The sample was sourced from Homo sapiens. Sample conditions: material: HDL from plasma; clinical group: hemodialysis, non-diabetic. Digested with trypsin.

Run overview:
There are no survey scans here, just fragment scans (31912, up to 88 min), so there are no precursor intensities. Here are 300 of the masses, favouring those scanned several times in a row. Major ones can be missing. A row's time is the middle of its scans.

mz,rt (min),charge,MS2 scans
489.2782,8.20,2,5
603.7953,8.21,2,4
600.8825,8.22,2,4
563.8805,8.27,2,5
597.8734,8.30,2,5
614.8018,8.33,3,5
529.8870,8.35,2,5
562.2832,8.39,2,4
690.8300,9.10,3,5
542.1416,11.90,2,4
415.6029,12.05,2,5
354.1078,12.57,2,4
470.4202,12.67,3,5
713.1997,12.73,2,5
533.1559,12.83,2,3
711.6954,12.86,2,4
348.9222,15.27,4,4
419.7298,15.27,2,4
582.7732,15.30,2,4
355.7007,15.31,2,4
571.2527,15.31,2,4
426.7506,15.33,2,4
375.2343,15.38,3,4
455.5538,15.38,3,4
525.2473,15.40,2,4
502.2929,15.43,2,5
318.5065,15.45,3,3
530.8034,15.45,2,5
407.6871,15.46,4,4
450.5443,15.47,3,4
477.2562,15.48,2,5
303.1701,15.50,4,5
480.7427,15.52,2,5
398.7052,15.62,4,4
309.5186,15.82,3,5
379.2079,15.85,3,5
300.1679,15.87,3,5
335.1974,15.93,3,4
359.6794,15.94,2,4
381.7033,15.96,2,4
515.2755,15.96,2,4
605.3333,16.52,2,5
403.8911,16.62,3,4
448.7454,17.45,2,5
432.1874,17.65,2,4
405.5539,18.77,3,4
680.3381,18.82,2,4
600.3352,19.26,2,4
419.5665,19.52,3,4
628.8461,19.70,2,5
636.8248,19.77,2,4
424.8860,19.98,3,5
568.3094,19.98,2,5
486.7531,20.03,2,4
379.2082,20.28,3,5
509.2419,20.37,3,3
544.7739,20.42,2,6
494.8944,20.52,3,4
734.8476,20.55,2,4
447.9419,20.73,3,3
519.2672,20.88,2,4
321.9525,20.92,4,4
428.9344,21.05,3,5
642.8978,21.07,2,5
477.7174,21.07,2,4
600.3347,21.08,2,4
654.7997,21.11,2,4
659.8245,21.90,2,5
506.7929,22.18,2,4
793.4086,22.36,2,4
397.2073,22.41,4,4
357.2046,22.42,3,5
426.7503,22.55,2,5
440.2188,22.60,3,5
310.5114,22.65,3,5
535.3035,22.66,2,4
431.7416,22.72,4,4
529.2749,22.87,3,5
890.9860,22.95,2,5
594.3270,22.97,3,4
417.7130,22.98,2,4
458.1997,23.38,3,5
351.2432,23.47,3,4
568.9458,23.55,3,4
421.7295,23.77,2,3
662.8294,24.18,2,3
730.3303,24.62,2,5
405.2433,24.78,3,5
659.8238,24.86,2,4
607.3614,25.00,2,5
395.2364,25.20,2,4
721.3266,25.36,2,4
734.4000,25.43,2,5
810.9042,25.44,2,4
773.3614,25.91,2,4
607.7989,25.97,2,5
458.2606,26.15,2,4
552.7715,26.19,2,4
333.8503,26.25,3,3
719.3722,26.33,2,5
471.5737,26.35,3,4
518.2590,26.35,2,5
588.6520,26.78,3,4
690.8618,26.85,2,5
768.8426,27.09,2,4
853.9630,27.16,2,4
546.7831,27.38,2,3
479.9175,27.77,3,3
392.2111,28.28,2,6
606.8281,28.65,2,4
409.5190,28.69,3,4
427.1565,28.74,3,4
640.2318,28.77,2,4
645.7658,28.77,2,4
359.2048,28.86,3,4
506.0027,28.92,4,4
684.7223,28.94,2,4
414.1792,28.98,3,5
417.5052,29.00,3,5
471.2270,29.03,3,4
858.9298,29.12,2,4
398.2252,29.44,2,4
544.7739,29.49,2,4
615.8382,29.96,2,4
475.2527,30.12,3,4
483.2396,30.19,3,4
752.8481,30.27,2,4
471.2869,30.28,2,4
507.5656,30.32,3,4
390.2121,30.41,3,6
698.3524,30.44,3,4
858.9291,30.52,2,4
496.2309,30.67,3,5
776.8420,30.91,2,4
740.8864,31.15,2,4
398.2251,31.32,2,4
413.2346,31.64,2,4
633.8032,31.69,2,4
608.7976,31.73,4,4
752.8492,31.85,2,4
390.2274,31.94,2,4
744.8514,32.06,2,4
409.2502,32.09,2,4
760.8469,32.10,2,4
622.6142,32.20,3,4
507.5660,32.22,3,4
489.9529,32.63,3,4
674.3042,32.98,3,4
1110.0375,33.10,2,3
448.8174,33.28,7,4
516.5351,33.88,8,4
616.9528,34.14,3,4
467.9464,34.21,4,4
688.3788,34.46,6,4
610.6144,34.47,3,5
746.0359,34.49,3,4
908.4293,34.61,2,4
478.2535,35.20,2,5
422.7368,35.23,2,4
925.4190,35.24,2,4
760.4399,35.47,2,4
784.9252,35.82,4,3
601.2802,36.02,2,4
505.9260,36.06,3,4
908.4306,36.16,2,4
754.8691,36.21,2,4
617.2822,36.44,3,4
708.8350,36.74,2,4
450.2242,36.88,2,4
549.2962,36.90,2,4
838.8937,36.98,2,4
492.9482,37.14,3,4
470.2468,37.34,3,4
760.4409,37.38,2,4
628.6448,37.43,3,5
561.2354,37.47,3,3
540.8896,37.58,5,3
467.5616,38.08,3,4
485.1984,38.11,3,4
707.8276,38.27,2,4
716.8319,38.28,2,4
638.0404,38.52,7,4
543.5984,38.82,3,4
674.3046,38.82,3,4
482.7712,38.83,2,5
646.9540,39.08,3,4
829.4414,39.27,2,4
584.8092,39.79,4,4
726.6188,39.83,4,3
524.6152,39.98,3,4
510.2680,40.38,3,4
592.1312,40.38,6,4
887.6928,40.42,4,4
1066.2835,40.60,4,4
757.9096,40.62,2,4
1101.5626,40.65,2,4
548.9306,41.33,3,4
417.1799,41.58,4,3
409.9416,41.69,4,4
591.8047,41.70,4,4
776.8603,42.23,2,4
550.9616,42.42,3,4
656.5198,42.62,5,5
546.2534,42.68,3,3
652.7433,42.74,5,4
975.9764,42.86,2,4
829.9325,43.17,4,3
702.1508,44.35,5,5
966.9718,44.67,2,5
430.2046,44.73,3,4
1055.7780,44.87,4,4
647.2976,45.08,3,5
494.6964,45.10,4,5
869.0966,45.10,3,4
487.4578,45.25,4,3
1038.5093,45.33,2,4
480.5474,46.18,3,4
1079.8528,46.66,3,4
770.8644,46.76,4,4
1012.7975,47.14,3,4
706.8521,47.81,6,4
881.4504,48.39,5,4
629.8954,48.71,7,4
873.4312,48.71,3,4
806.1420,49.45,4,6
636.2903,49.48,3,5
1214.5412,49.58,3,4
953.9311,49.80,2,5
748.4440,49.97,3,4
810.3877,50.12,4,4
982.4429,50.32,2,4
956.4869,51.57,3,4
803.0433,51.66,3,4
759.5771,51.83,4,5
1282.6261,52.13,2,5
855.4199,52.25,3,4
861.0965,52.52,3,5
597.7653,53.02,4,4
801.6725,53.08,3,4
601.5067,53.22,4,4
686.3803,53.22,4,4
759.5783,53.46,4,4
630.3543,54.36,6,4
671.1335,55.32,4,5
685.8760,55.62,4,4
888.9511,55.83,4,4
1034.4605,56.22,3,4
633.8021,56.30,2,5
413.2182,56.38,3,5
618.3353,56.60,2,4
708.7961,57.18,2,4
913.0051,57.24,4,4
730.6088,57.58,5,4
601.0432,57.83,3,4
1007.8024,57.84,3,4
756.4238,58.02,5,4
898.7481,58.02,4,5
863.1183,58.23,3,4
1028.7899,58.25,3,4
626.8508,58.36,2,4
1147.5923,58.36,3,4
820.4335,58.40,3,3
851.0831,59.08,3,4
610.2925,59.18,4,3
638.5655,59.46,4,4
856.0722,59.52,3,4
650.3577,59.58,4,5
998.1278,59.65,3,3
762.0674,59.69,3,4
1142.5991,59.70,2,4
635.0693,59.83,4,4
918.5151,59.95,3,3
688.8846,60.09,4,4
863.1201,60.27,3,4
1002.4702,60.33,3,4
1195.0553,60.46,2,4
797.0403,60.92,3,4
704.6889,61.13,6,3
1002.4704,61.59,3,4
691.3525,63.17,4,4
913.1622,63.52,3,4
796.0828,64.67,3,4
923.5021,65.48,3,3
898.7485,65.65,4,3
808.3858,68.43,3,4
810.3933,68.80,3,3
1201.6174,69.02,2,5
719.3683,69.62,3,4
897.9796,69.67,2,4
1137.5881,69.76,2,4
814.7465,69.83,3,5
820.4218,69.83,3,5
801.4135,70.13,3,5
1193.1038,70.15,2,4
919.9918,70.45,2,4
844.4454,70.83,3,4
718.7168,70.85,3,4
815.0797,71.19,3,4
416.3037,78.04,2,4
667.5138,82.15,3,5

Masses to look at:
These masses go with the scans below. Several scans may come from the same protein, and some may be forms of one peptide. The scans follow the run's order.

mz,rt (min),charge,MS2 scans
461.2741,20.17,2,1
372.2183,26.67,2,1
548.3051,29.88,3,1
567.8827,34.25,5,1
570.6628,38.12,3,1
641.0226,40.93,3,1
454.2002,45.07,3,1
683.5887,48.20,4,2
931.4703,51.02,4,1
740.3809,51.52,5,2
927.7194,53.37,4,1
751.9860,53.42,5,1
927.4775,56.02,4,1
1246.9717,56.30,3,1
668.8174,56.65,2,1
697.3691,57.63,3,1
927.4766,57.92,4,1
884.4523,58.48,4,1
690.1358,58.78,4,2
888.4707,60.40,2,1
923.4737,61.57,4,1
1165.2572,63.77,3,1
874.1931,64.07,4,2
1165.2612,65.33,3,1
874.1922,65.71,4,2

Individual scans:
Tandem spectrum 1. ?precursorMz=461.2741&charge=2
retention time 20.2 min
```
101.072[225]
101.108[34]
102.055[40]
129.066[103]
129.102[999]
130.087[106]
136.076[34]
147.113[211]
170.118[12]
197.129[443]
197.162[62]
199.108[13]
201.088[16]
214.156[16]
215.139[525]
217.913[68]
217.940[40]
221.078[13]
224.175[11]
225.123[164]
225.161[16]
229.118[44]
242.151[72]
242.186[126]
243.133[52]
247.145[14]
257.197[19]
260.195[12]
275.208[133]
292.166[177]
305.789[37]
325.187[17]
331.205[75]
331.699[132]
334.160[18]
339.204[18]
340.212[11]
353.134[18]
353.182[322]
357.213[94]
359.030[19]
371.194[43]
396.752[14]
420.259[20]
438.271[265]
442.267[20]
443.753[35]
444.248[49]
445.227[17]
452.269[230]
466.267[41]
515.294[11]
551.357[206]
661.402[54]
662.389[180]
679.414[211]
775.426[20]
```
Ranked matches:
#1 EIQIYKK: 0.90
Marked peaks: 129.102 (y1-H2O+); 215.139 (a2+); 353.182 (b3-H2O+); 438.271 (y3+); 452.269 (precursor-H2O++); 101.072 (imm. Q); 147.113 (y1+); 679.414 (y5+); 551.357 (y4+); 662.389 (y5-NH3+); 292.166 (internal-YK); 225.123 (b2-H2O+); 275.208 (y2+); 331.699 (y5-NH3++); 130.087 (y1-NH3+); 242.151 (internal-IQ); 243.133 (b2+); 371.194 (b3+); 466.267 (b4-H2O+); 102.055 (a1+); 136.076 (imm. Y); 101.108 (imm. K); 420.259 (y3-H2O+); 775.426 (b6+); 257.197 (y2-H2O+); 214.156 (internal-IQ-CO); 396.752 (y6++); 340.212 (y5++)

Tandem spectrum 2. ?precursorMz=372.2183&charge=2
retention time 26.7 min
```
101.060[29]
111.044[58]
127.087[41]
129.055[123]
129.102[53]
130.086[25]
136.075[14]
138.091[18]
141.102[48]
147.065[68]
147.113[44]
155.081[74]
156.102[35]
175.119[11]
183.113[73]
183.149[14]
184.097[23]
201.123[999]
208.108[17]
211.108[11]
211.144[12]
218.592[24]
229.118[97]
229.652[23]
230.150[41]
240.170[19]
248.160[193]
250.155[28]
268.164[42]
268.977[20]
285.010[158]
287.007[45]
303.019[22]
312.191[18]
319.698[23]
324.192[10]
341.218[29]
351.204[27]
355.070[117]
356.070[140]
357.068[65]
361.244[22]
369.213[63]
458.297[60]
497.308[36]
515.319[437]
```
Ranked matches:
#1 DLGPLTK: 0.99
Source protein: Apolipoprotein C-IV (APOC4, P55056)
Marked peaks: 201.123 (a2+); 515.319 (y5+); 248.160 (y2+); 229.118 (b2+); 155.081 (internal-GP); 369.213 (internal-GPLT); 458.297 (y4+); 129.102 (y1-H2O+); 147.113 (y1+); 268.164 (internal-LGP); 230.150 (y2-H2O+); 127.087 (internal-GP-CO); 497.308 (y5-H2O+); 130.086 (y1-NH3+); 229.652 (y4++); 361.244 (y3+); 312.191 (internal-PLT); 183.149 (internal-PL-CO); 211.144 (internal-PL); 211.108 (b2-H2O+)

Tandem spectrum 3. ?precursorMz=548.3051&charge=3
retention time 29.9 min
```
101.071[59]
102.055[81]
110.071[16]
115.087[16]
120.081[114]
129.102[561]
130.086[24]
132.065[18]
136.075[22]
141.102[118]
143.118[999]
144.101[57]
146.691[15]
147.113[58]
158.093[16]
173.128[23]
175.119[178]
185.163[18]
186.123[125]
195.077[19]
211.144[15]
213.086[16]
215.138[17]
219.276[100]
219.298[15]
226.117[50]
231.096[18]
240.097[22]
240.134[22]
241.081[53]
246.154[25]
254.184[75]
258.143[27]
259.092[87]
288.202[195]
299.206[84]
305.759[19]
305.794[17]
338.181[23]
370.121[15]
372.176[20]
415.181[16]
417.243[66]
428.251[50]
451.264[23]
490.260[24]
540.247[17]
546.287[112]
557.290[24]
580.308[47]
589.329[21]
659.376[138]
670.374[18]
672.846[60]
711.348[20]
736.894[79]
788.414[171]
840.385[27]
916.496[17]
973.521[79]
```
Ranked matches:
#1 [+57.0215]-LKEEIGKELEELR: 0.85
Source protein: Apolipoprotein A-IV (APOA4, P06727)
Marked peaks: 143.118 (a1+); 288.202 (y2+); 175.119 (y1+); 788.414 (y6+); 659.376 (y5+); 186.123 (internal-GK); 141.102 (b2-H2O++); 546.287 (y4+); 259.092 (internal-EE); 299.206 (b2+); 102.055 (imm. E); 973.521 (y8+); 736.894 (y12++); 417.243 (y3+); 672.846 (y11++); 241.081 (internal-EE-H2O); 428.251 (b3+); 258.143 (internal-KE); 557.290 (b4+); 240.134 (internal-KE-H2O); 372.176 (internal-EEI); 231.096 (internal-EE-CO); 670.374 (b5+); 916.496 (y7+); 158.093 (y1-NH3+)

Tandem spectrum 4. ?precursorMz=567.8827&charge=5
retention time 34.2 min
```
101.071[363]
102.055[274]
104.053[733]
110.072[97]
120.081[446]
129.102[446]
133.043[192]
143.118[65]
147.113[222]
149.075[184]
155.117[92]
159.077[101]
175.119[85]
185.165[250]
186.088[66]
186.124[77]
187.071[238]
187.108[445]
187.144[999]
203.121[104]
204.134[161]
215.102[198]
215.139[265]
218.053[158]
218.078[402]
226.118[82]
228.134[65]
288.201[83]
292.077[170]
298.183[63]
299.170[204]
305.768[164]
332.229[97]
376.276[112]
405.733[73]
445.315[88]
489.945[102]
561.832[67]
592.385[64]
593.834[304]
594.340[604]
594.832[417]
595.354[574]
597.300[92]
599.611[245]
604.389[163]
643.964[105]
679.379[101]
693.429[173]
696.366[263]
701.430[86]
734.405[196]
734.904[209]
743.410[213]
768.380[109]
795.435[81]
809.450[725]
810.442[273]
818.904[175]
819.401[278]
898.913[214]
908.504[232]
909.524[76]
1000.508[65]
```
Ranked matches:
#1 LVRPEVDVMC[+57.0215]TAFHDNEETFLK[+57.0215]K: 0.60
#2 LVRPEVDVMC[+57.0215]TAFHDNEETFLKK[+57.0215]: 0.15
Source protein: Albumin (ALB, P02768), if the peptide is right
Marked peaks (best match): 104.053 (imm. M); 809.450 (b7+); 595.354 (b5+); 129.102 (y1-H2O+); 120.081 (imm. F); 819.401 (b14-H2O++); 102.055 (imm. E); 185.165 (a2+); 599.611 (y14+++); 908.504 (b8+); 147.113 (y1+); 898.913 (y14++); 133.043 (imm. C(cam)); 818.904 (y13++); 693.429 (y5+); 768.380 (y12++); 332.229 (y2+); 110.072 (imm. H); 445.315 (y3+); 592.385 (y4+); 298.183 (b5++)

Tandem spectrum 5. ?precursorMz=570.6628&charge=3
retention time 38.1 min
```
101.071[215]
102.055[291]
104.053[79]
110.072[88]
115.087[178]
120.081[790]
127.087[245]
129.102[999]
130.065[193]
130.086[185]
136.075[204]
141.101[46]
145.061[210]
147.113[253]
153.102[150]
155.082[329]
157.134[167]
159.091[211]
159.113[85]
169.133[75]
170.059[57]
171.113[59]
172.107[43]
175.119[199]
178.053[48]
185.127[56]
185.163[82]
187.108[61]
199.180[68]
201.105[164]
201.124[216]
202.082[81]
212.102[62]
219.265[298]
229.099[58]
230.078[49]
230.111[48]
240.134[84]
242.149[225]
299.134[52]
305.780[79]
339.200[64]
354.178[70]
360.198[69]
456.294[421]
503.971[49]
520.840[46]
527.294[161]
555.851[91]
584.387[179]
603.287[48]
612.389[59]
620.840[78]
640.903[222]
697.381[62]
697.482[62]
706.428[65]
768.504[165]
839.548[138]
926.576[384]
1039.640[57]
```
Ranked matches:
#1 SGGPMGLAISAALKPALR: 0.99
Source protein: Apolipoprotein F (APOF, Q13790)
Marked peaks: 456.294 (y4+); 926.576 (y9+); 242.149 (internal-GLA); 640.903 (y13++); 145.061 (b2+); 175.119 (y1+); 584.387 (y5+); 768.504 (y7+); 839.548 (y8+); 555.851 (y11++); 202.082 (b3+); 104.053 (imm. M); 706.428 (y14++); 697.482 (y6+); 212.102 (internal-GGP); 612.389 (y12++); 299.134 (b4+); 230.111 (internal-SAA)

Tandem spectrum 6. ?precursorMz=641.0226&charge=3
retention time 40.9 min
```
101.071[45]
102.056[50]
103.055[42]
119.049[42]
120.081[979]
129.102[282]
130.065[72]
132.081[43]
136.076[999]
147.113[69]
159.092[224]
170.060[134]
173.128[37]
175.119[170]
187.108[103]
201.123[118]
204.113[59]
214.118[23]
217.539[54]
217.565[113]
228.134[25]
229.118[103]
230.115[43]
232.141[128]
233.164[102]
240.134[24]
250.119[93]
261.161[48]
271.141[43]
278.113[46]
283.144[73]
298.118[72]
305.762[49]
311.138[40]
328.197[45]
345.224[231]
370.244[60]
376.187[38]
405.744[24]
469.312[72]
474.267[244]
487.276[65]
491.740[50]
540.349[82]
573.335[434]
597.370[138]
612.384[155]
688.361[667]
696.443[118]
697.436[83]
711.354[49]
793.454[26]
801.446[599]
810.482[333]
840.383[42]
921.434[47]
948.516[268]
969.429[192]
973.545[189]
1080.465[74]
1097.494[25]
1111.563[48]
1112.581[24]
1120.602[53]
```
Ranked matches:
#1 KQIVAGVNYFLDVELGR: 0.99
Source protein: Cystatin-C (CST3, P01034)
Marked peaks: 136.076 (imm. Y); 120.081 (b2-H2O++); 688.361 (y6+); 801.446 (y7+); 573.335 (y5+); 810.482 (b8+); 948.516 (y8+); 474.267 (y4+); 345.224 (y3+); 973.545 (b9+); 175.119 (y1+); 597.370 (b6+); 232.141 (y2+); 201.123 (internal-LD-CO); 696.443 (b7+); 229.118 (internal-LD); 233.164 (internal-FL-CO); 250.119 (internal-NY-CO); 540.349 (b5+); 283.144 (internal-YF-CO); 469.312 (b4+); 487.276 (b9++); 370.244 (b3+); 102.056 (imm. E); 261.161 (internal-FL); 278.113 (internal-NY); 328.197 (y3-NH3+); 101.071 (imm. Q); 271.141 (internal-GVN); 311.138 (internal-YF); 376.187 (internal-FLD); 793.454 (b8-NH3+); 228.134 (internal-VAG); 240.134 (b2-NH3+); 405.744 (b8++); 214.118 (internal-VN)

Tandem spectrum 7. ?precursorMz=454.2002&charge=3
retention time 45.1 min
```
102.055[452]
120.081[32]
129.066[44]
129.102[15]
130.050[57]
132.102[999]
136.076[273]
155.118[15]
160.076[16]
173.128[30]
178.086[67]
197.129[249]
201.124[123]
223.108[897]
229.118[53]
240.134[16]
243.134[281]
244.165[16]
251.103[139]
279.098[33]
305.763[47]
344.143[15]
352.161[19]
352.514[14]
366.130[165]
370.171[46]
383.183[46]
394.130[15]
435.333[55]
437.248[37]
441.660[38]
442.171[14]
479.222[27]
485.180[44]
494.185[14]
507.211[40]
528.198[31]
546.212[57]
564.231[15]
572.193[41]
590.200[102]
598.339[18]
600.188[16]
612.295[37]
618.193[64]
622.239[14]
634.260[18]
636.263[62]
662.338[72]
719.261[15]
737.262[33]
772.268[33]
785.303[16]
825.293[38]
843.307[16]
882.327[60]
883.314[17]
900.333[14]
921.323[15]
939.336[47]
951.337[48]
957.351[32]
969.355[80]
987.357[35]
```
Ranked matches:
#1 SYDLDPGAGSLEI + an aluminium ion in place of three protons (+23.958 Da) (site open): 0.90
Source protein: Apolipoprotein F (APOF, Q13790)
Marked peaks: 132.102 (y1+); 223.108 (a2+); 102.055 (imm. E); 243.134 (y2-H2O+); 136.076 (imm. Y); 366.130 (b3+); 251.103 (b2+); 201.124 (internal-SL); 590.200 (a5+); 969.355 (b10-H2O+); 618.193 (b5+); 882.327 (b9-H2O+); 229.118 (internal-DL); 370.171 (internal-PGAGS); 129.066 (internal-GA); 825.293 (b8-H2O+); 987.357 (b10+); 279.098 (internal-YD); 772.268 (b7+); 173.128 (internal-SL-CO); 479.222 (b4+); 600.188 (b5-H2O+); 843.307 (b8+); 900.333 (b9+)

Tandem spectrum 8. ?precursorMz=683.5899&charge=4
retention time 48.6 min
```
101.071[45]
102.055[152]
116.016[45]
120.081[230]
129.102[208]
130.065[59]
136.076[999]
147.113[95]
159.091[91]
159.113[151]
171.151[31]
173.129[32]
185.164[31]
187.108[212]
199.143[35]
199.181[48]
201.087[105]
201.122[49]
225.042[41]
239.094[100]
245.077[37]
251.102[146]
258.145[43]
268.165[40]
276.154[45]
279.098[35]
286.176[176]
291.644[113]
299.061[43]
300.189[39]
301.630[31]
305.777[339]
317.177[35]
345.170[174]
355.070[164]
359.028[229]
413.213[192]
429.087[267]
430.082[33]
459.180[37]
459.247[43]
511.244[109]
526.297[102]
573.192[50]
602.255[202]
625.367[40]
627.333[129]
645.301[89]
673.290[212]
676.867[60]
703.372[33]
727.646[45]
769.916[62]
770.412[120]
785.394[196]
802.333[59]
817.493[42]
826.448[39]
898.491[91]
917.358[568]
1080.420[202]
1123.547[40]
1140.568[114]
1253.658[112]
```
Ranked matches:
#1 [+57.0215]-RMPC[+57.0215]AEDYLSVVLNQLC[+57.0215]VLHEK: 0.70
Source protein: Albumin (ALB, P02768), if the peptide is right
Marked peaks: 136.076 (imm. Y); 917.358 (b7+); 187.108 (internal-SV); 673.290 (b5+); 129.102 (y1-H2O+); 1080.420 (b8+); 602.255 (b4+); 785.394 (y6+); 413.213 (y3+); 286.176 (internal-SVV); 345.170 (b2+); 102.055 (imm. E); 159.113 (internal-SV-CO); 251.102 (internal-DY-CO); 627.333 (y10++); 1140.568 (y9+); 1253.658 (y10+); 201.087 (internal-AE); 526.297 (y4+); 147.113 (y1+); 898.491 (y7+); 769.916 (y13++); 676.867 (y11++); 802.333 (b6+); 573.192 (internal-PC[+57.0215]AED); 201.122 (internal-LS); 101.071 (imm. Q); 276.154 (y2+); 258.145 (y2-H2O+); 625.367 (y5+); 1123.547 (y9-NH3+); 268.165 (internal-SVV-H2O); 300.189 (internal-LSV); 826.448 (y14++); 459.180 (b7++); 245.077 (internal-ED); 199.143 (internal-VV); 279.098 (internal-DY); 317.177 (a2+); 173.129 (internal-LS-CO); 301.630 (b4++)

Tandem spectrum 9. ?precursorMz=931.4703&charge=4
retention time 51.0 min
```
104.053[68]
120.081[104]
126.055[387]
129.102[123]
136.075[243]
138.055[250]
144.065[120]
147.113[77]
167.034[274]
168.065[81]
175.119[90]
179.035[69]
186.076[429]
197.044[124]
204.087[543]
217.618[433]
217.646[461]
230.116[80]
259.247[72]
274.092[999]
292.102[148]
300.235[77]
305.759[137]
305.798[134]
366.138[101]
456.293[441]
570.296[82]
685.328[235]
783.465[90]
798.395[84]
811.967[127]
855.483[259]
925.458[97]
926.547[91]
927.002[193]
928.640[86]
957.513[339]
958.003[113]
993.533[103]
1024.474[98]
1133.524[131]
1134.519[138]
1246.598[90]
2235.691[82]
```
Ranked matches:
#1 GRDGAIDLGYDLLM[+15.9949]TMAGM[+15.9949]SGGPMGLAISAALKPALR: 0.55
#2 GRDGAIDLGYDLLMTM[+15.9949]AGM[+15.9949]SGGPMGLAISAALKPALR: 0.30
#3 GRDGAIDLGYDLLM[+15.9949]TM[+15.9949]AGMSGGPMGLAISAALKPALR: 0.05
Source protein: Apolipoprotein F (APOF, Q13790)
Marked peaks (best match): 456.293 (y4+); 957.513 (y20++); 855.483 (y18++); 136.075 (imm. Y); 685.328 (b7+); 1134.519 (b11+ isotope); 1133.524 (b11+); 811.967 (y17++); 783.465 (y16++); 1246.598 (b12+); 175.119 (y1+); 798.395 (b8+); 570.296 (b6+); 104.053 (imm. M)

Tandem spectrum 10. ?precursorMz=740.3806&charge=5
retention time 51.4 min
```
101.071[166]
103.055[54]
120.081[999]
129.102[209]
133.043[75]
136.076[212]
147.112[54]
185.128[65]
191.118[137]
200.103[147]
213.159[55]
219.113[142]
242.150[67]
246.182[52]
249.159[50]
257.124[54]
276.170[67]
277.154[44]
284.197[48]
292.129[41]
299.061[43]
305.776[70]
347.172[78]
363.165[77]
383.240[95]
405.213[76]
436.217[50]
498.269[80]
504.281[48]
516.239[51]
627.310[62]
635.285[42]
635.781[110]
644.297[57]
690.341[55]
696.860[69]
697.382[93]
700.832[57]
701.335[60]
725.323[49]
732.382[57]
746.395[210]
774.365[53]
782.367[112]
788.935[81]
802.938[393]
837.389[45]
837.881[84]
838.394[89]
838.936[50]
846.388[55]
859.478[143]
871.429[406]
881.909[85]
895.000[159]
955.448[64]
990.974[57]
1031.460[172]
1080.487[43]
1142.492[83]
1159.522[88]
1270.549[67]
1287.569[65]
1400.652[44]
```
Ranked matches:
#1 FKDLGEENFKALVLIAFAQYLQQC[+57.0215]PFEDHVK: 0.99
Source protein: Albumin (ALB, P02768)
Marked peaks: 120.081 (imm. F); 871.429 (y7+); 802.938 (b14++); 136.076 (imm. Y); 746.395 (b13++); 129.102 (y1-H2O+); 1031.460 (y8+); 101.071 (imm. Q); 895.000 (b16++); 200.103 (internal-AQ); 859.478 (b15++); 219.113 (internal-AF); 191.118 (internal-AF-CO); 782.367 (y12++); 635.781 (y10-NH3++); 383.240 (y3+); 1159.522 (y9+); 881.909 (y14++); 837.881 (y13-NH3++); 1142.492 (y9-NH3+); 498.269 (y4+); 347.172 (internal-FAQ); 363.165 (internal-AQY); 405.213 (internal-QYL); 133.043 (imm. C(cam)); 696.860 (b12++); 242.150 (internal-LQ); 276.170 (b2+); 1270.549 (y10-NH3+); 185.128 (internal-AL); 1287.569 (y10+); 955.448 (y15++); 627.310 (y5+); 701.335 (y11++ isotope); 990.974 (y16++); 644.297 (y10++); 700.832 (y11++); 690.341 (b6+); 213.159 (internal-LV); 846.388 (y13++); 257.124 (internal-QQ); 147.112 (y1+); 774.365 (y6+); 246.182 (y2+); 516.239 (y8++); 436.217 (y7++); 249.159 (internal-YL-CO); 725.323 (internal-PFEDHV); 504.281 (b4+); 284.197 (internal-ALV); 837.389 (y13-H2O++); 277.154 (internal-YL); 1400.652 (y11+); 1080.487 (b9+); 635.285 (y10-H2O++); 292.129 (internal-QY)

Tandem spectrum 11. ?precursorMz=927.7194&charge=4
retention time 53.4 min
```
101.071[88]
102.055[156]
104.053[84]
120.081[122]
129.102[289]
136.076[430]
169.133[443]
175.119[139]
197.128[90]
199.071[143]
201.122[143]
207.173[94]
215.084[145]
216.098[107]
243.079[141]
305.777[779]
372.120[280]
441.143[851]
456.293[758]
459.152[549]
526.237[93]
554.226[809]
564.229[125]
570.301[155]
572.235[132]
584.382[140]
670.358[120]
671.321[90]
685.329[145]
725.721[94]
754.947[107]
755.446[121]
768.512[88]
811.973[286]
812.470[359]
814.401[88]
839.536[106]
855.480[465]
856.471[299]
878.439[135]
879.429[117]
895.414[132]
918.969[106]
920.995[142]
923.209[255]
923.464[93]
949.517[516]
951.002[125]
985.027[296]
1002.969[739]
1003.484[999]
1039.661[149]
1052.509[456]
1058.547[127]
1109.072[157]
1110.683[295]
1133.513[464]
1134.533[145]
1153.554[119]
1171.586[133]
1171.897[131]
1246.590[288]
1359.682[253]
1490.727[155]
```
Ranked matches:
#1 GRDGAIDLGYDLLMTM[+15.9949]AGMSGGPMGLAISAALKPALR at M+1: 0.90
Source protein: Apolipoprotein F (APOF, Q13790)
Marked peaks: 456.293 (y4+); 949.517 (y20++); 855.480 (y18++); 1133.513 (b11+); 136.076 (imm. Y); 812.470 (y17++ isotope); 985.027 (y21++); 1110.683 (y11+); 1246.590 (b12+); 811.973 (y17++); 923.209 (precursor-NH3++++); 1359.682 (b13+); 1109.072 (y23++); 1490.727 (b14+); 570.301 (b6+); 1039.661 (y10+); 685.329 (b7+); 920.995 (y19++); 584.382 (y5+); 175.119 (y1+); 1058.547 (y22++); 755.446 (y15++ isotope); 754.947 (y15++); 839.536 (y8+); 923.464 (precursor-NH3++++ isotope); 768.512 (y7+); 104.053 (imm. M)

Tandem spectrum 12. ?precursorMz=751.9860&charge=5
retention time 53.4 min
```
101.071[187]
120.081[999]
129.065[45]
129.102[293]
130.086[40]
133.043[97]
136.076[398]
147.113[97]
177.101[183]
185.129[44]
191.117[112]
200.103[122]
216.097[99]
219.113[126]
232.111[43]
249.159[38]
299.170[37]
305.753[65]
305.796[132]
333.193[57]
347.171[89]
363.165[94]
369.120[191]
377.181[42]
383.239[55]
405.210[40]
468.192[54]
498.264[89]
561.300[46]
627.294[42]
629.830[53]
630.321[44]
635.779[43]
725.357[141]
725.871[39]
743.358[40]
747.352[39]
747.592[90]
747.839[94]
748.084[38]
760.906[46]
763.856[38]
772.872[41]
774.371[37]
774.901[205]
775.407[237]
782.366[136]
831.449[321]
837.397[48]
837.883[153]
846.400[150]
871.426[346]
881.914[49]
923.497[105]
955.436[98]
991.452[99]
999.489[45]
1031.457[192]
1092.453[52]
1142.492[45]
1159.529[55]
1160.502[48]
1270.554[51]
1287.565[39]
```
Ranked matches:
#1 FKDLGEENFK[+58.0055]ALVLIAFAQYLQQC[+57.0215]PFEDHVK: 0.25
#2 FK[+58.0055]DLGEENFKALVLIAFAQYLQQC[+57.0215]PFEDHVK: 0.10
Source protein: Albumin (ALB, P02768), if the peptide is right
Marked peaks (best match): 120.081 (imm. F); 136.076 (imm. Y); 871.426 (y7+); 129.102 (y1-H2O+); 775.407 (b13++); 1031.457 (y8+); 101.071 (imm. Q); 837.883 (y13-NH3++); 846.400 (y13++); 782.366 (y12++); 219.113 (internal-AF); 200.103 (internal-AQ); 191.117 (internal-AF-CO); 955.436 (y15++); 147.113 (y1+); 133.043 (imm. C(cam)); 363.165 (internal-AQY); 347.171 (internal-FAQ); 498.264 (y4+); 1159.529 (y9+); 383.239 (y3+); 1270.554 (y10-NH3+); 881.914 (y14++); 837.397 (y13-H2O++); 561.300 (b5+); 1142.492 (y9-NH3+); 185.129 (internal-AL); 635.779 (y10-NH3++); 405.210 (internal-FK[+58.0055]A); 130.086 (y1-NH3+); 725.871 (b12++); 1287.565 (y10+); 774.371 (y6+)

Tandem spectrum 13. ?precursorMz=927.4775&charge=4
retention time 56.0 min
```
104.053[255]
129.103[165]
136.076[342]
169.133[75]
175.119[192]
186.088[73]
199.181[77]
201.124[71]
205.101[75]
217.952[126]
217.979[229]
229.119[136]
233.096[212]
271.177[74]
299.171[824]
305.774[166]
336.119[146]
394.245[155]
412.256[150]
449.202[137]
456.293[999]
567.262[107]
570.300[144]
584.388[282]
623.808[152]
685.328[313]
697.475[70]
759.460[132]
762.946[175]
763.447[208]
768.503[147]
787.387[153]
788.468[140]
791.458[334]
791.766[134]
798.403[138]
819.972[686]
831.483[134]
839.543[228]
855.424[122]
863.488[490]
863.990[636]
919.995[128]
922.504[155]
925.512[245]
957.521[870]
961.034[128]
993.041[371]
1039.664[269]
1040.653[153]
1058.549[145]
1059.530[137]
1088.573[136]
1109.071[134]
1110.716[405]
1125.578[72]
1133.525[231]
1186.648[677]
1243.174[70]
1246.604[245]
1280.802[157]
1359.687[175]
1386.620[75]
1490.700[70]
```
Relative to scan 5, this peptide measures about 1996.91 Da heavier. Recurring here: scan 5's y1+, y4+, y5+, y6+, y7+ and y8+.
Ranked matches:
#1 GRDGAIDLGYDLLMTMAGMSGGPM[+15.9949]GLAISAALKPALR: 0.99
Source protein: Apolipoprotein F (APOF, Q13790)
Marked peaks: 456.293 (y4+); 957.521 (y20++); 819.972 (y17++); 863.990 (y18++ isotope); 863.488 (y18++); 1110.716 (y11+); 993.041 (y21++); 136.076 (imm. Y); 791.458 (y16++); 685.328 (b7+); 584.388 (y5+); 1039.664 (y10+); 104.053 (imm. M); 925.512 (y20-CH4SO++); 1246.604 (b12+); 1133.525 (b11+); 839.543 (y8+); 233.096 (internal-MT); 763.447 (y15++ isotope); 175.119 (y1+); 1359.687 (b13+); 762.946 (y15++); 1280.802 (y13+); 787.387 (b15-H2O++); 623.808 (b12++); 768.503 (y7+); 336.119 (internal-GYD); 1058.549 (y22++); 570.300 (b6+); 798.403 (b8+); 449.202 (internal-DLGY); 229.119 (internal-ID); 1109.071 (y23++); 831.483 (y18-CH4SO++); 759.460 (y16-CH4SO++); 961.034 (y21-CH4SO++); 919.995 (y19-H2O++); 855.424 (b9+); 567.262 (b11++); 205.101 (internal-MT-CO); 271.177 (y2-NH3+); 201.124 (internal-IS); 697.475 (y6+)

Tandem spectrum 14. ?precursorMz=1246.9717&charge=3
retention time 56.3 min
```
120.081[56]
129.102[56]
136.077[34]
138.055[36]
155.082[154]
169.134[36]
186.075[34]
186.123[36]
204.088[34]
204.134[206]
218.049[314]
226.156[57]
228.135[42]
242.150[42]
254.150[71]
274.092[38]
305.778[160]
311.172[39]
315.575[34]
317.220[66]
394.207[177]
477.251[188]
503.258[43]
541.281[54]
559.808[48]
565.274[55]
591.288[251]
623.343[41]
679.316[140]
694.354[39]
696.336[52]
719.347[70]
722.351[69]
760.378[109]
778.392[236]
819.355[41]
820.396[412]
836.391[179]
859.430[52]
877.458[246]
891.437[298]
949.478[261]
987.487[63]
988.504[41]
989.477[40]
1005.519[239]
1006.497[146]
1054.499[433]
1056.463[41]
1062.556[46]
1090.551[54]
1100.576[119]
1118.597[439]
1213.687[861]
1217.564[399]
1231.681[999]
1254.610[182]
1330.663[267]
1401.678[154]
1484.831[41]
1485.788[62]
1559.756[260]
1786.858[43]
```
Ranked matches:
#1 EQAVHNVVQLLPGVGTFYNLGTALYYATQNC[+57.0215]LGK: 0.99
Source protein: Apolipoprotein F (APOF, Q13790)
Marked peaks: 1231.681 (b11+); 1213.687 (b11-H2O+); 1118.597 (b10+); 1054.499 (y9+); 820.396 (y7+); 1217.564 (y10+); 891.437 (y8+); 1330.663 (y11+); 1559.756 (y14+); 591.288 (y5+); 877.458 (b8+); 1005.519 (b9+); 778.392 (b7+); 204.134 (y2+); 477.251 (y4+); 1254.610 (y23++); 1401.678 (y12+); 155.082 (internal-PG); 679.316 (b6+); 1100.576 (b10-H2O+); 760.378 (b7-H2O+); 254.150 (internal-PGV); 719.347 (y6+); 317.220 (y3+); 987.487 (b9-H2O+); 120.081 (imm. F); 129.102 (y1-H2O+); 565.274 (b5+); 859.430 (b8-H2O+); 559.808 (b10++); 1786.858 (y16+); 503.258 (b9++); 242.150 (internal-QL); 228.135 (internal-VQ); 1484.831 (b14+); 988.504 (b9-NH3+); 311.172 (internal-PGVG); 186.123 (y2-H2O+); 136.077 (imm. Y)

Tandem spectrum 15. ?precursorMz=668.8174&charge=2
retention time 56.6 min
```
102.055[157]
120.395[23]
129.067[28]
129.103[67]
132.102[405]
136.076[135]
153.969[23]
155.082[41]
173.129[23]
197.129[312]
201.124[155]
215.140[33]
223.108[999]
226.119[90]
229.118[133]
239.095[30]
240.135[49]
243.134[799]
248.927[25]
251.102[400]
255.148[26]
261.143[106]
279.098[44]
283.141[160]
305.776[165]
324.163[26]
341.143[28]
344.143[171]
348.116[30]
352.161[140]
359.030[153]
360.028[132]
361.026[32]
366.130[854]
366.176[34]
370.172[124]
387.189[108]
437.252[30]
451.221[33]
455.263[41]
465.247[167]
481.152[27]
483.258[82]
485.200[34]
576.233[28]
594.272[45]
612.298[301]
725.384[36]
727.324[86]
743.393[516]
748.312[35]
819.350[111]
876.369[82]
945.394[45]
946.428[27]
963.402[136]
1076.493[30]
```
Against scan 7, the neutral mass is about 23.96 Da lighter. The peaks in common include that scan's b2+, b3+ and y1+. Shifted by that mass: scan 7's b7+ to 748.312, b8+ to 819.350, b9+ to 876.369, b10+ to 963.402.
Ranked matches:
#1 SYDLDPGAGSLEI: 0.99
Source protein: Apolipoprotein F (APOF, Q13790)
Marked peaks: 223.108 (a2+); 366.130 (b3+); 243.134 (y2-H2O+); 743.393 (y8+); 132.102 (y1+); 251.102 (b2+); 344.143 (internal-DLD); 283.141 (internal-PGAG); 102.055 (imm. E); 201.124 (internal-SL); 963.402 (b10+); 136.076 (imm. Y); 229.118 (internal-DL); 370.172 (internal-PGAGS); 819.350 (b8+); 387.189 (internal-GSLE); 261.143 (y2+); 226.119 (internal-PGA); 876.369 (b9+); 483.258 (internal-PGAGSL); 945.394 (b10-H2O+); 279.098 (internal-YD); 155.082 (internal-PG); 725.384 (y8-H2O+); 748.312 (b7+); 1076.493 (b11+); 348.116 (b3-H2O+); 576.233 (b5-H2O+); 341.143 (internal-DPGA); 129.067 (internal-GA); 173.129 (internal-SL-CO)

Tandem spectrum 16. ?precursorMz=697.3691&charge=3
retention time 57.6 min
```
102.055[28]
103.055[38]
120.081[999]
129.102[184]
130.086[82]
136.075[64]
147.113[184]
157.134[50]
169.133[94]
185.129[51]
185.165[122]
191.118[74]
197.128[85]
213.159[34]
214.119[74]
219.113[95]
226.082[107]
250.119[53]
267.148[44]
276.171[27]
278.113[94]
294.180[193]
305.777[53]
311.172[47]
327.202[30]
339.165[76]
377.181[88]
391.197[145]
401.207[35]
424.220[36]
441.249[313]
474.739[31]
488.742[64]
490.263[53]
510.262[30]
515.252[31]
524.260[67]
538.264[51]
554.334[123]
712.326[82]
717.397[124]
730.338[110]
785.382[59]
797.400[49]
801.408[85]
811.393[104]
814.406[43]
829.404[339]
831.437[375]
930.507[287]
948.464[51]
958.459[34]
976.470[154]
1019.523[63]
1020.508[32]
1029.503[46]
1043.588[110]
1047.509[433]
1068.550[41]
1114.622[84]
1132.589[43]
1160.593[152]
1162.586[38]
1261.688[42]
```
Ranked matches:
#1 ELDRDTVFALVNYIFFK: 0.99
Source protein: Alpha-1-antitrypsin (SERPINA1, P01009)
Marked peaks: 120.081 (imm. F); 1047.509 (b9+); 831.437 (y6+); 829.404 (b7+); 441.249 (y3+); 930.507 (y7+); 294.180 (y2+); 129.102 (y1-H2O+); 147.113 (y1+); 976.470 (b8+); 1160.593 (b10+); 391.197 (internal-NYI); 717.397 (y5+); 554.334 (y4+); 185.165 (internal-LV-CO); 1043.588 (y8+); 730.338 (b6+); 811.393 (b7-H2O+); 219.113 (internal-FA); 278.113 (internal-NY); 377.181 (internal-VNY); 801.408 (a7+); 1114.622 (y9+); 130.086 (y1-NH3+); 712.326 (b6-H2O+); 214.119 (internal-VN); 191.118 (internal-FA-CO); 524.260 (b9++); 488.742 (b8++); 136.075 (imm. Y); 490.263 (internal-LVNY); 250.119 (internal-NY-CO); 185.129 (internal-AL); 538.264 (internal-NYIF); 157.134 (internal-AL-CO); 1029.503 (b9-H2O+); 814.406 (y6-NH3+); 1261.688 (y10+); 424.220 (y3-NH3+); 958.459 (b8-H2O+); 213.159 (internal-LV); 515.252 (b9-H2O++); 327.202 (internal-LVN); 102.055 (a1+); 276.171 (y2-H2O+)

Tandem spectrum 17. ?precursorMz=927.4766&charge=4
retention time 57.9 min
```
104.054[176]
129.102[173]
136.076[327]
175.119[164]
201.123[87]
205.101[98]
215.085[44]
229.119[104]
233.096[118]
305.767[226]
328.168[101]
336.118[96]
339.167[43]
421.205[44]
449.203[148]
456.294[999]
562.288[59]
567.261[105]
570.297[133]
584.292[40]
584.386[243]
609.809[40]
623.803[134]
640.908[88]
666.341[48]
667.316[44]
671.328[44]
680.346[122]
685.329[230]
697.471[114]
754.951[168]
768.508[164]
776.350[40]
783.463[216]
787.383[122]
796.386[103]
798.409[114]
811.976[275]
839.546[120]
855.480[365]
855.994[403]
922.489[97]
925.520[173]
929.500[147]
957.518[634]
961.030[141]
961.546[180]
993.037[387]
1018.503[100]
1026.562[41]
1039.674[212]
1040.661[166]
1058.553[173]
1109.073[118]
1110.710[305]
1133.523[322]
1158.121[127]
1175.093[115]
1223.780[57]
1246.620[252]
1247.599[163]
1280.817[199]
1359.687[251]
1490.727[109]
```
Same precursor as scan 13, but 2 min later. A modification may sit on another residue here, which would move the fragments between the two sites. Recurring here: scan 13's y8+, y10+, y11+, y13+, y20++, y21++, y22++ and y23++.
Ranked matches:
#1 GRDGAIDLGYDLLMTMAGM[+15.9949]SGGPMGLAISAALKPALR: 0.98
Source protein: Apolipoprotein F (APOF, Q13790)
Marked peaks: 456.294 (y4+); 957.518 (y20++); 993.037 (y21++); 855.480 (y18++); 136.076 (imm. Y); 1133.523 (b11+); 1110.710 (y11+); 811.976 (y17++); 1246.620 (b12+); 1359.687 (b13+); 584.386 (y5+); 685.329 (b7+); 783.463 (y16++); 1039.674 (y10+); 1280.817 (y13+); 104.054 (imm. M); 1058.553 (y22++); 925.520 (y20-CH4SO++); 754.951 (y15++); 768.508 (y7+); 175.119 (y1+); 449.203 (internal-DLGY); 623.803 (b12++); 570.297 (b6+); 680.346 (b13++); 787.383 (b15-H2O++); 839.546 (y8+); 233.096 (internal-MT); 1109.073 (y23++); 798.409 (b8+); 697.471 (y6+); 1490.727 (b14+); 567.261 (b11++); 229.119 (internal-ID); 796.386 (b15++); 1018.503 (b10+); 205.101 (internal-MT-CO); 336.118 (internal-GYD); 640.908 (y13++); 201.123 (internal-IS); 1223.780 (y12+); 215.085 (internal-MT-H2O); 667.316 (b7-H2O+); 1026.562 (y22-CH4SO++)

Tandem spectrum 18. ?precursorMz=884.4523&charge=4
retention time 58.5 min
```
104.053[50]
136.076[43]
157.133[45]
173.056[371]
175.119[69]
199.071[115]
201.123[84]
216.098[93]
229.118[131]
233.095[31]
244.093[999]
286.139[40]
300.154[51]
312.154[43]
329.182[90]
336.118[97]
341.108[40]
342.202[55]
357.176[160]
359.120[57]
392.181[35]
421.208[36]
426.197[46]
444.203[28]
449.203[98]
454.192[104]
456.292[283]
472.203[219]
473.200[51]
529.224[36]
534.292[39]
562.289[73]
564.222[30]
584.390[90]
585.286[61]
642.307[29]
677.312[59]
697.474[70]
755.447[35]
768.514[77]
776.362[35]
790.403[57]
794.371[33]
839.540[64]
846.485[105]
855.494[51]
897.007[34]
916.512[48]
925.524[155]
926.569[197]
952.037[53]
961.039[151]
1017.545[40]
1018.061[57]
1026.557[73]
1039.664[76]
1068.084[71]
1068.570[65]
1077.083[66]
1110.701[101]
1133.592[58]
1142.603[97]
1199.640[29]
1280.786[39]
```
Ranked matches: no reliable match

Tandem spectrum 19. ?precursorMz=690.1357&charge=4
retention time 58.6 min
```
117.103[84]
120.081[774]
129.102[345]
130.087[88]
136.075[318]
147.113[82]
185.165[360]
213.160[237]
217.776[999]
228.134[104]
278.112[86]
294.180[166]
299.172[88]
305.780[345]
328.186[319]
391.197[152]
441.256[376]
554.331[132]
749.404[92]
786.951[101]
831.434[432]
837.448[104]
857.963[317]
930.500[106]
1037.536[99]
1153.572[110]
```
Relative to scan 16, this peptide measures about 667.43 Da heavier. The peaks in common include that scan's y1+, y2+, y3+, y4+, y6+ and y7+. Moved by the same mass, divided by the ion's charge: scan 16's b9++ to 857.963 (b15++ here).
Ranked matches:
#1 IVDLVKELDRDTVFALVNYIFFK: 0.90
Source protein: Alpha-1-antitrypsin (SERPINA1, P01009)
Marked peaks: 120.081 (imm. F); 831.434 (y6+); 441.256 (y3+); 185.165 (a2+); 129.102 (y1-H2O+); 328.186 (b3+); 136.075 (imm. Y); 857.963 (b15++); 213.160 (b2+); 294.180 (y2+); 391.197 (internal-NYI); 554.331 (y4+); 930.500 (y7+); 130.087 (y1-NH3+); 278.112 (internal-NY); 147.113 (y1+)

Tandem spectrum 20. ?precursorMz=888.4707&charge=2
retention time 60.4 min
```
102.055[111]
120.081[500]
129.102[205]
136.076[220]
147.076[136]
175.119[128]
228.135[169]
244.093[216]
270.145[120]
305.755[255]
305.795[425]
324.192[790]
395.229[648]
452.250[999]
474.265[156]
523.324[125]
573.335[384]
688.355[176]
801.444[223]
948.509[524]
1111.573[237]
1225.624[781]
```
Against scan 6, this peptide measures about 145.12 Da lighter. Shared peaks include that scan's y1+, y4+, y5+, y6+, y7+ and y8+. Moved by the same mass: scan 6's b4+ to 324.192 (b3+ here), b5+ to 395.229 (b4+ here), b6+ to 452.250 (b5+ here).
Ranked matches:
#1 [-17.0265]-QIVAGVNYFLDVELGR: 0.99
Source protein: Cystatin-C (CST3, P01034)
Marked peaks: 452.250 (b5+); 324.192 (b3+); 1225.624 (y10+); 395.229 (b4+); 948.509 (y8+); 120.081 (imm. F); 573.335 (y5+); 1111.573 (y9+); 801.444 (y7+); 136.076 (imm. Y); 688.355 (y6+); 228.135 (internal-VAG); 474.265 (y4+); 175.119 (y1+); 102.055 (imm. E)

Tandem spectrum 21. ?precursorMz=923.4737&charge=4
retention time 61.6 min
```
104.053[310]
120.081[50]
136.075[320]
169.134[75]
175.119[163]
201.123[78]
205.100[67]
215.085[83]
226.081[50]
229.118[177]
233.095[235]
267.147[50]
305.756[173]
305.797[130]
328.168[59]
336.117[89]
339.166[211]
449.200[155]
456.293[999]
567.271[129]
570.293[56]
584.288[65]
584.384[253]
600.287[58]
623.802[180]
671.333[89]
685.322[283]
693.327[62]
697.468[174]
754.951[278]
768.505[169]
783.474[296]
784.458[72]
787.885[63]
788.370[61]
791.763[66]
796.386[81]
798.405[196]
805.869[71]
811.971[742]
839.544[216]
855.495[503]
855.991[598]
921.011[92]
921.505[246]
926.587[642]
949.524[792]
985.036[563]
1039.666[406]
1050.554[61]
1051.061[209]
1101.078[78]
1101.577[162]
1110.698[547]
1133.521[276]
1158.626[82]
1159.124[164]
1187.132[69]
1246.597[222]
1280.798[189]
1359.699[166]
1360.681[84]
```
Relative to scan 17, the neutral mass is about 16.01 Da lighter. Shared peaks include that scan's y8+, y10+, y11+, y13+, y15++, y16++, y17++ and y18++. Moved by the same mass, divided by the ion's charge: scan 17's y20++ to 949.524, y21++ to 985.036, y22++ to 1050.554, y23++ to 1101.078.
Ranked matches:
#1 GRDGAIDLGYDLLMTMAGMSGGPMGLAISAALKPALR: 0.99
Source protein: Apolipoprotein F (APOF, Q13790)
Marked peaks: 456.293 (y4+); 949.524 (y20++); 811.971 (y17++); 926.587 (y9+); 855.991 (y18++ isotope); 985.036 (y21++); 1110.698 (y11+); 855.495 (y18++); 1039.666 (y10+); 136.075 (imm. Y); 104.053 (imm. M); 783.474 (y16++); 685.322 (b7+); 754.951 (y15++); 1133.521 (b11+); 584.384 (y5+); 233.095 (internal-MT); 1246.597 (b12+); 839.544 (y8+); 798.405 (b8+); 1280.798 (y13+); 623.802 (b12++); 229.118 (internal-ID); 697.468 (y6+); 768.505 (y7+); 1359.699 (b13+); 175.119 (y1+); 1101.577 (y23++ isotope); 449.200 (internal-DLGY); 567.271 (b11++); 921.011 (y19++); 336.117 (internal-GYD); 671.333 (b13-H2O++); 215.085 (internal-MT-H2O); 796.386 (b15++); 201.123 (internal-IS); 1101.078 (y23++); 205.100 (internal-MT-CO); 787.885 (b15-NH3++); 1050.554 (y22++); 570.293 (b6+)

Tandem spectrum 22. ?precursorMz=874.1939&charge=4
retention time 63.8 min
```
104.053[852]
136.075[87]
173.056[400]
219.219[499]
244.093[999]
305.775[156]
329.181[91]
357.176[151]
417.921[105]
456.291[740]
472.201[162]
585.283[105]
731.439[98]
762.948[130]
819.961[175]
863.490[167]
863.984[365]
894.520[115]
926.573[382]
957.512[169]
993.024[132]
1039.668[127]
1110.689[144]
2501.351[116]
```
Compared with scan 17, the neutral mass is about 213.13 Da lighter. Recurring here: that scan's y4+, y10+, y11+, y20++ and y21++. Shifted by that mass: scan 17's b6+ to 357.176 (b4+ here), b7+ to 472.201 (b5+ here), b8+ to 585.283 (b6+ here).
Ranked matches:
#1 DGAIDLGYDLLMTMAGMSGGPM[+15.9949]GLAISAALKPALR: 0.90
Source protein: Apolipoprotein F (APOF, Q13790)
Marked peaks: 244.093 (b3+); 104.053 (imm. M); 456.291 (y4+); 173.056 (b2+); 926.573 (y9+); 819.961 (y17++); 957.512 (y20++); 863.490 (y18++); 472.201 (b5+); 357.176 (b4+); 1110.689 (y11+); 993.024 (y21++); 762.948 (y15++); 1039.668 (y10+); 585.283 (b6+); 329.181 (a4+); 136.075 (imm. Y)

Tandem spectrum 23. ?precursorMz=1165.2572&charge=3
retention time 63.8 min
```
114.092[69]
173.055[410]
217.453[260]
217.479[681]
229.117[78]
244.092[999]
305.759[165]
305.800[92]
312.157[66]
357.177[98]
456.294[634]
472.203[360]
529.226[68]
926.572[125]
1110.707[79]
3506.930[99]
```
Ranked matches:
#1 DGAIDLGYDLLM[+15.9949]TMAGMSGGPMGLAISAALKPALR: 0.15
#2 DGAIDLGYDLLMTM[+15.9949]AGMSGGPMGLAISAALKPALR: 0.15
#3 DGAIDLGYDLLMTMAGM[+15.9949]SGGPMGLAISAALKPALR: 0.15
#4 DGAIDLGYDLLMTMAGMSGGPM[+15.9949]GLAISAALKPALR: 0.15
Source protein: Apolipoprotein F (APOF, Q13790), if the peptide is right
Marked peaks (best match): 244.092 (b3+); 456.294 (y4+); 173.055 (b2+); 472.203 (b5+); 926.572 (y9+); 357.177 (b4+); 1110.707 (y11+); 229.117 (internal-ID)

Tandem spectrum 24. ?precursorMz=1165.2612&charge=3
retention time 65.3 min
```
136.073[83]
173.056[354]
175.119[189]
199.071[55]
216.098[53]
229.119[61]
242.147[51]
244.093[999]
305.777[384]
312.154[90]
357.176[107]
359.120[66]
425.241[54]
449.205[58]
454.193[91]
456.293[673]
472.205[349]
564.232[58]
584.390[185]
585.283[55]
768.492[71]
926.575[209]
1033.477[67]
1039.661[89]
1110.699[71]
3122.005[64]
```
Ranked matches:
#1 DGAIDLGYDLLM[+15.9949]TMAGMSGGPMGLAISAALKPALR: 0.20
#2 DGAIDLGYDLLMTMAGMSGGPM[+15.9949]GLAISAALKPALR: 0.20
#3 DGAIDLGYDLLMTM[+15.9949]AGMSGGPMGLAISAALKPALR: 0.20
#4 DGAIDLGYDLLMTMAGM[+15.9949]SGGPMGLAISAALKPALR: 0.20
Source protein: Apolipoprotein F (APOF, Q13790)
Marked peaks (best match): 244.093 (b3+); 456.293 (y4+); 173.056 (b2+); 472.205 (b5+); 926.575 (y9+); 175.119 (y1+); 584.390 (y5+); 357.176 (b4+); 454.193 (b5-H2O+); 1039.661 (y10+); 136.073 (imm. Y); 1110.699 (y11+); 1033.477 (b10+); 229.119 (internal-ID); 449.205 (internal-DLGY); 585.283 (b6+); 216.098 (a3+)

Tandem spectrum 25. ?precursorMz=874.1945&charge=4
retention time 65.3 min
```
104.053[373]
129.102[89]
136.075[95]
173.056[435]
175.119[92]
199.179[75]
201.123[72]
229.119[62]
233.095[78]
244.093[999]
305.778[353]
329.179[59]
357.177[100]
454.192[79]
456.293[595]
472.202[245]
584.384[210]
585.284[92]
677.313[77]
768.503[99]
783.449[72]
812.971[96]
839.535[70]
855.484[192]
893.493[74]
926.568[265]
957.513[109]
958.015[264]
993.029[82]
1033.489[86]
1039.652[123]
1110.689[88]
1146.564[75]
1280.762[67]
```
Same precursor as scan 22, but 2 min later. A modification may sit on another residue here, which would move the fragments between the two sites. Recurring here: that scan's b5+, b6+, y4+, y9+, y10+, y11+, y20++ and y21++.
Ranked matches:
#1 DGAIDLGYDLLMTMAGM[+15.9949]SGGPMGLAISAALKPALR: 0.95
Source protein: Apolipoprotein F (APOF, Q13790)
Marked peaks: 244.093 (b3+); 456.293 (y4+); 173.056 (b2+); 104.053 (imm. M); 926.568 (y9+); 472.202 (b5+); 584.384 (y5+); 855.484 (y18++); 1039.652 (y10+); 957.513 (y20++); 357.177 (b4+); 768.503 (y7+); 136.075 (imm. Y); 175.119 (y1+); 585.284 (b6+); 1110.689 (y11+); 1033.489 (b10+); 993.029 (y21++); 454.192 (b5-H2O+); 233.095 (internal-MT); 1146.564 (b11+); 783.449 (y16++); 201.123 (internal-IS); 839.535 (y8+); 329.179 (a4+)

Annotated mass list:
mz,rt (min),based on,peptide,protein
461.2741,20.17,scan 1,EIQIYKK,-
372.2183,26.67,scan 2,DLGPLTK,APOC4
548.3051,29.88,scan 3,[+57.0215]-LKEEIGKELEELR,APOA4
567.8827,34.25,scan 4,LVRPEVDVMC[+57.0215]TAFHDNEETFLK[+57.0215]K (uncertain),"ALB, if the peptide is right"
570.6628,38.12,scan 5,SGGPMGLAISAALKPALR,APOF
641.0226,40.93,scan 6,KQIVAGVNYFLDVELGR,CST3
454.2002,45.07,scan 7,"SYDLDPGAGSLEI plus an aluminium ion in place of three protons (+23.958 Da), site not determined",APOF
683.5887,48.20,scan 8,[+57.0215]-RMPC[+57.0215]AEDYLSVVLNQLC[+57.0215]VLHEK (uncertain),"ALB, if the peptide is right"
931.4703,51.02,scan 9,GRDGAIDLGYDLLM[+15.9949]TMAGM[+15.9949]SGGPMGLAISAALKPALR (site uncertain),APOF
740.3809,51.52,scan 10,FKDLGEENFKALVLIAFAQYLQQC[+57.0215]PFEDHVK,ALB
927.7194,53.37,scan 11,GRDGAIDLGYDLLMTM[+15.9949]AGMSGGPMGLAISAALKPALR at M+1,APOF
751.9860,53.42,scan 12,FKDLGEENFK[+58.0055]ALVLIAFAQYLQQC[+57.0215]PFEDHVK (only a guess),"ALB, if the peptide is right"
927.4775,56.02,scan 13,GRDGAIDLGYDLLMTMAGMSGGPM[+15.9949]GLAISAALKPALR,APOF
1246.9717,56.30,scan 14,EQAVHNVVQLLPGVGTFYNLGTALYYATQNC[+57.0215]LGK,APOF
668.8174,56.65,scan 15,SYDLDPGAGSLEI,APOF
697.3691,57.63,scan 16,ELDRDTVFALVNYIFFK,SERPINA1
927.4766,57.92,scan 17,GRDGAIDLGYDLLMTMAGM[+15.9949]SGGPMGLAISAALKPALR,APOF
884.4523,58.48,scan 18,not assigned,-
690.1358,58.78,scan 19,IVDLVKELDRDTVFALVNYIFFK,SERPINA1
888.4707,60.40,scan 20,[-17.0265]-QIVAGVNYFLDVELGR,CST3
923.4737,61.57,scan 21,GRDGAIDLGYDLLMTMAGMSGGPMGLAISAALKPALR,APOF
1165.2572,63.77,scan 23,DGAIDLGYDLLM[+15.9949]TMAGMSGGPMGLAISAALKPALR (only a guess),"APOF, if the peptide is right"
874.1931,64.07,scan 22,DGAIDLGYDLLMTMAGMSGGPM[+15.9949]GLAISAALKPALR,APOF
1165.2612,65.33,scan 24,DGAIDLGYDLLM[+15.9949]TMAGMSGGPMGLAISAALKPALR (site uncertain),APOF
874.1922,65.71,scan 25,DGAIDLGYDLLMTMAGM[+15.9949]SGGPMGLAISAALKPALR,APOF

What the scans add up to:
- Scans 5, 7, 9, 11, 13, 14, 15, 17, 21, 22, 24 and 25: 5 peptides of Apolipoprotein F (APOF, Q13790). These scans cover residues 176-209, 214-250 and 314-326 of its 326 residues. Scan 23 may belong here too.
- Scans 6 and 20: 2 peptides of Cystatin-C (CST3, P01034). These scans cover residues 80-96 of its 146 residues.
- Scans 16 and 19: 2 peptides of Alpha-1-antitrypsin (SERPINA1, P01009). These scans cover residues 193-215 of its 418 residues.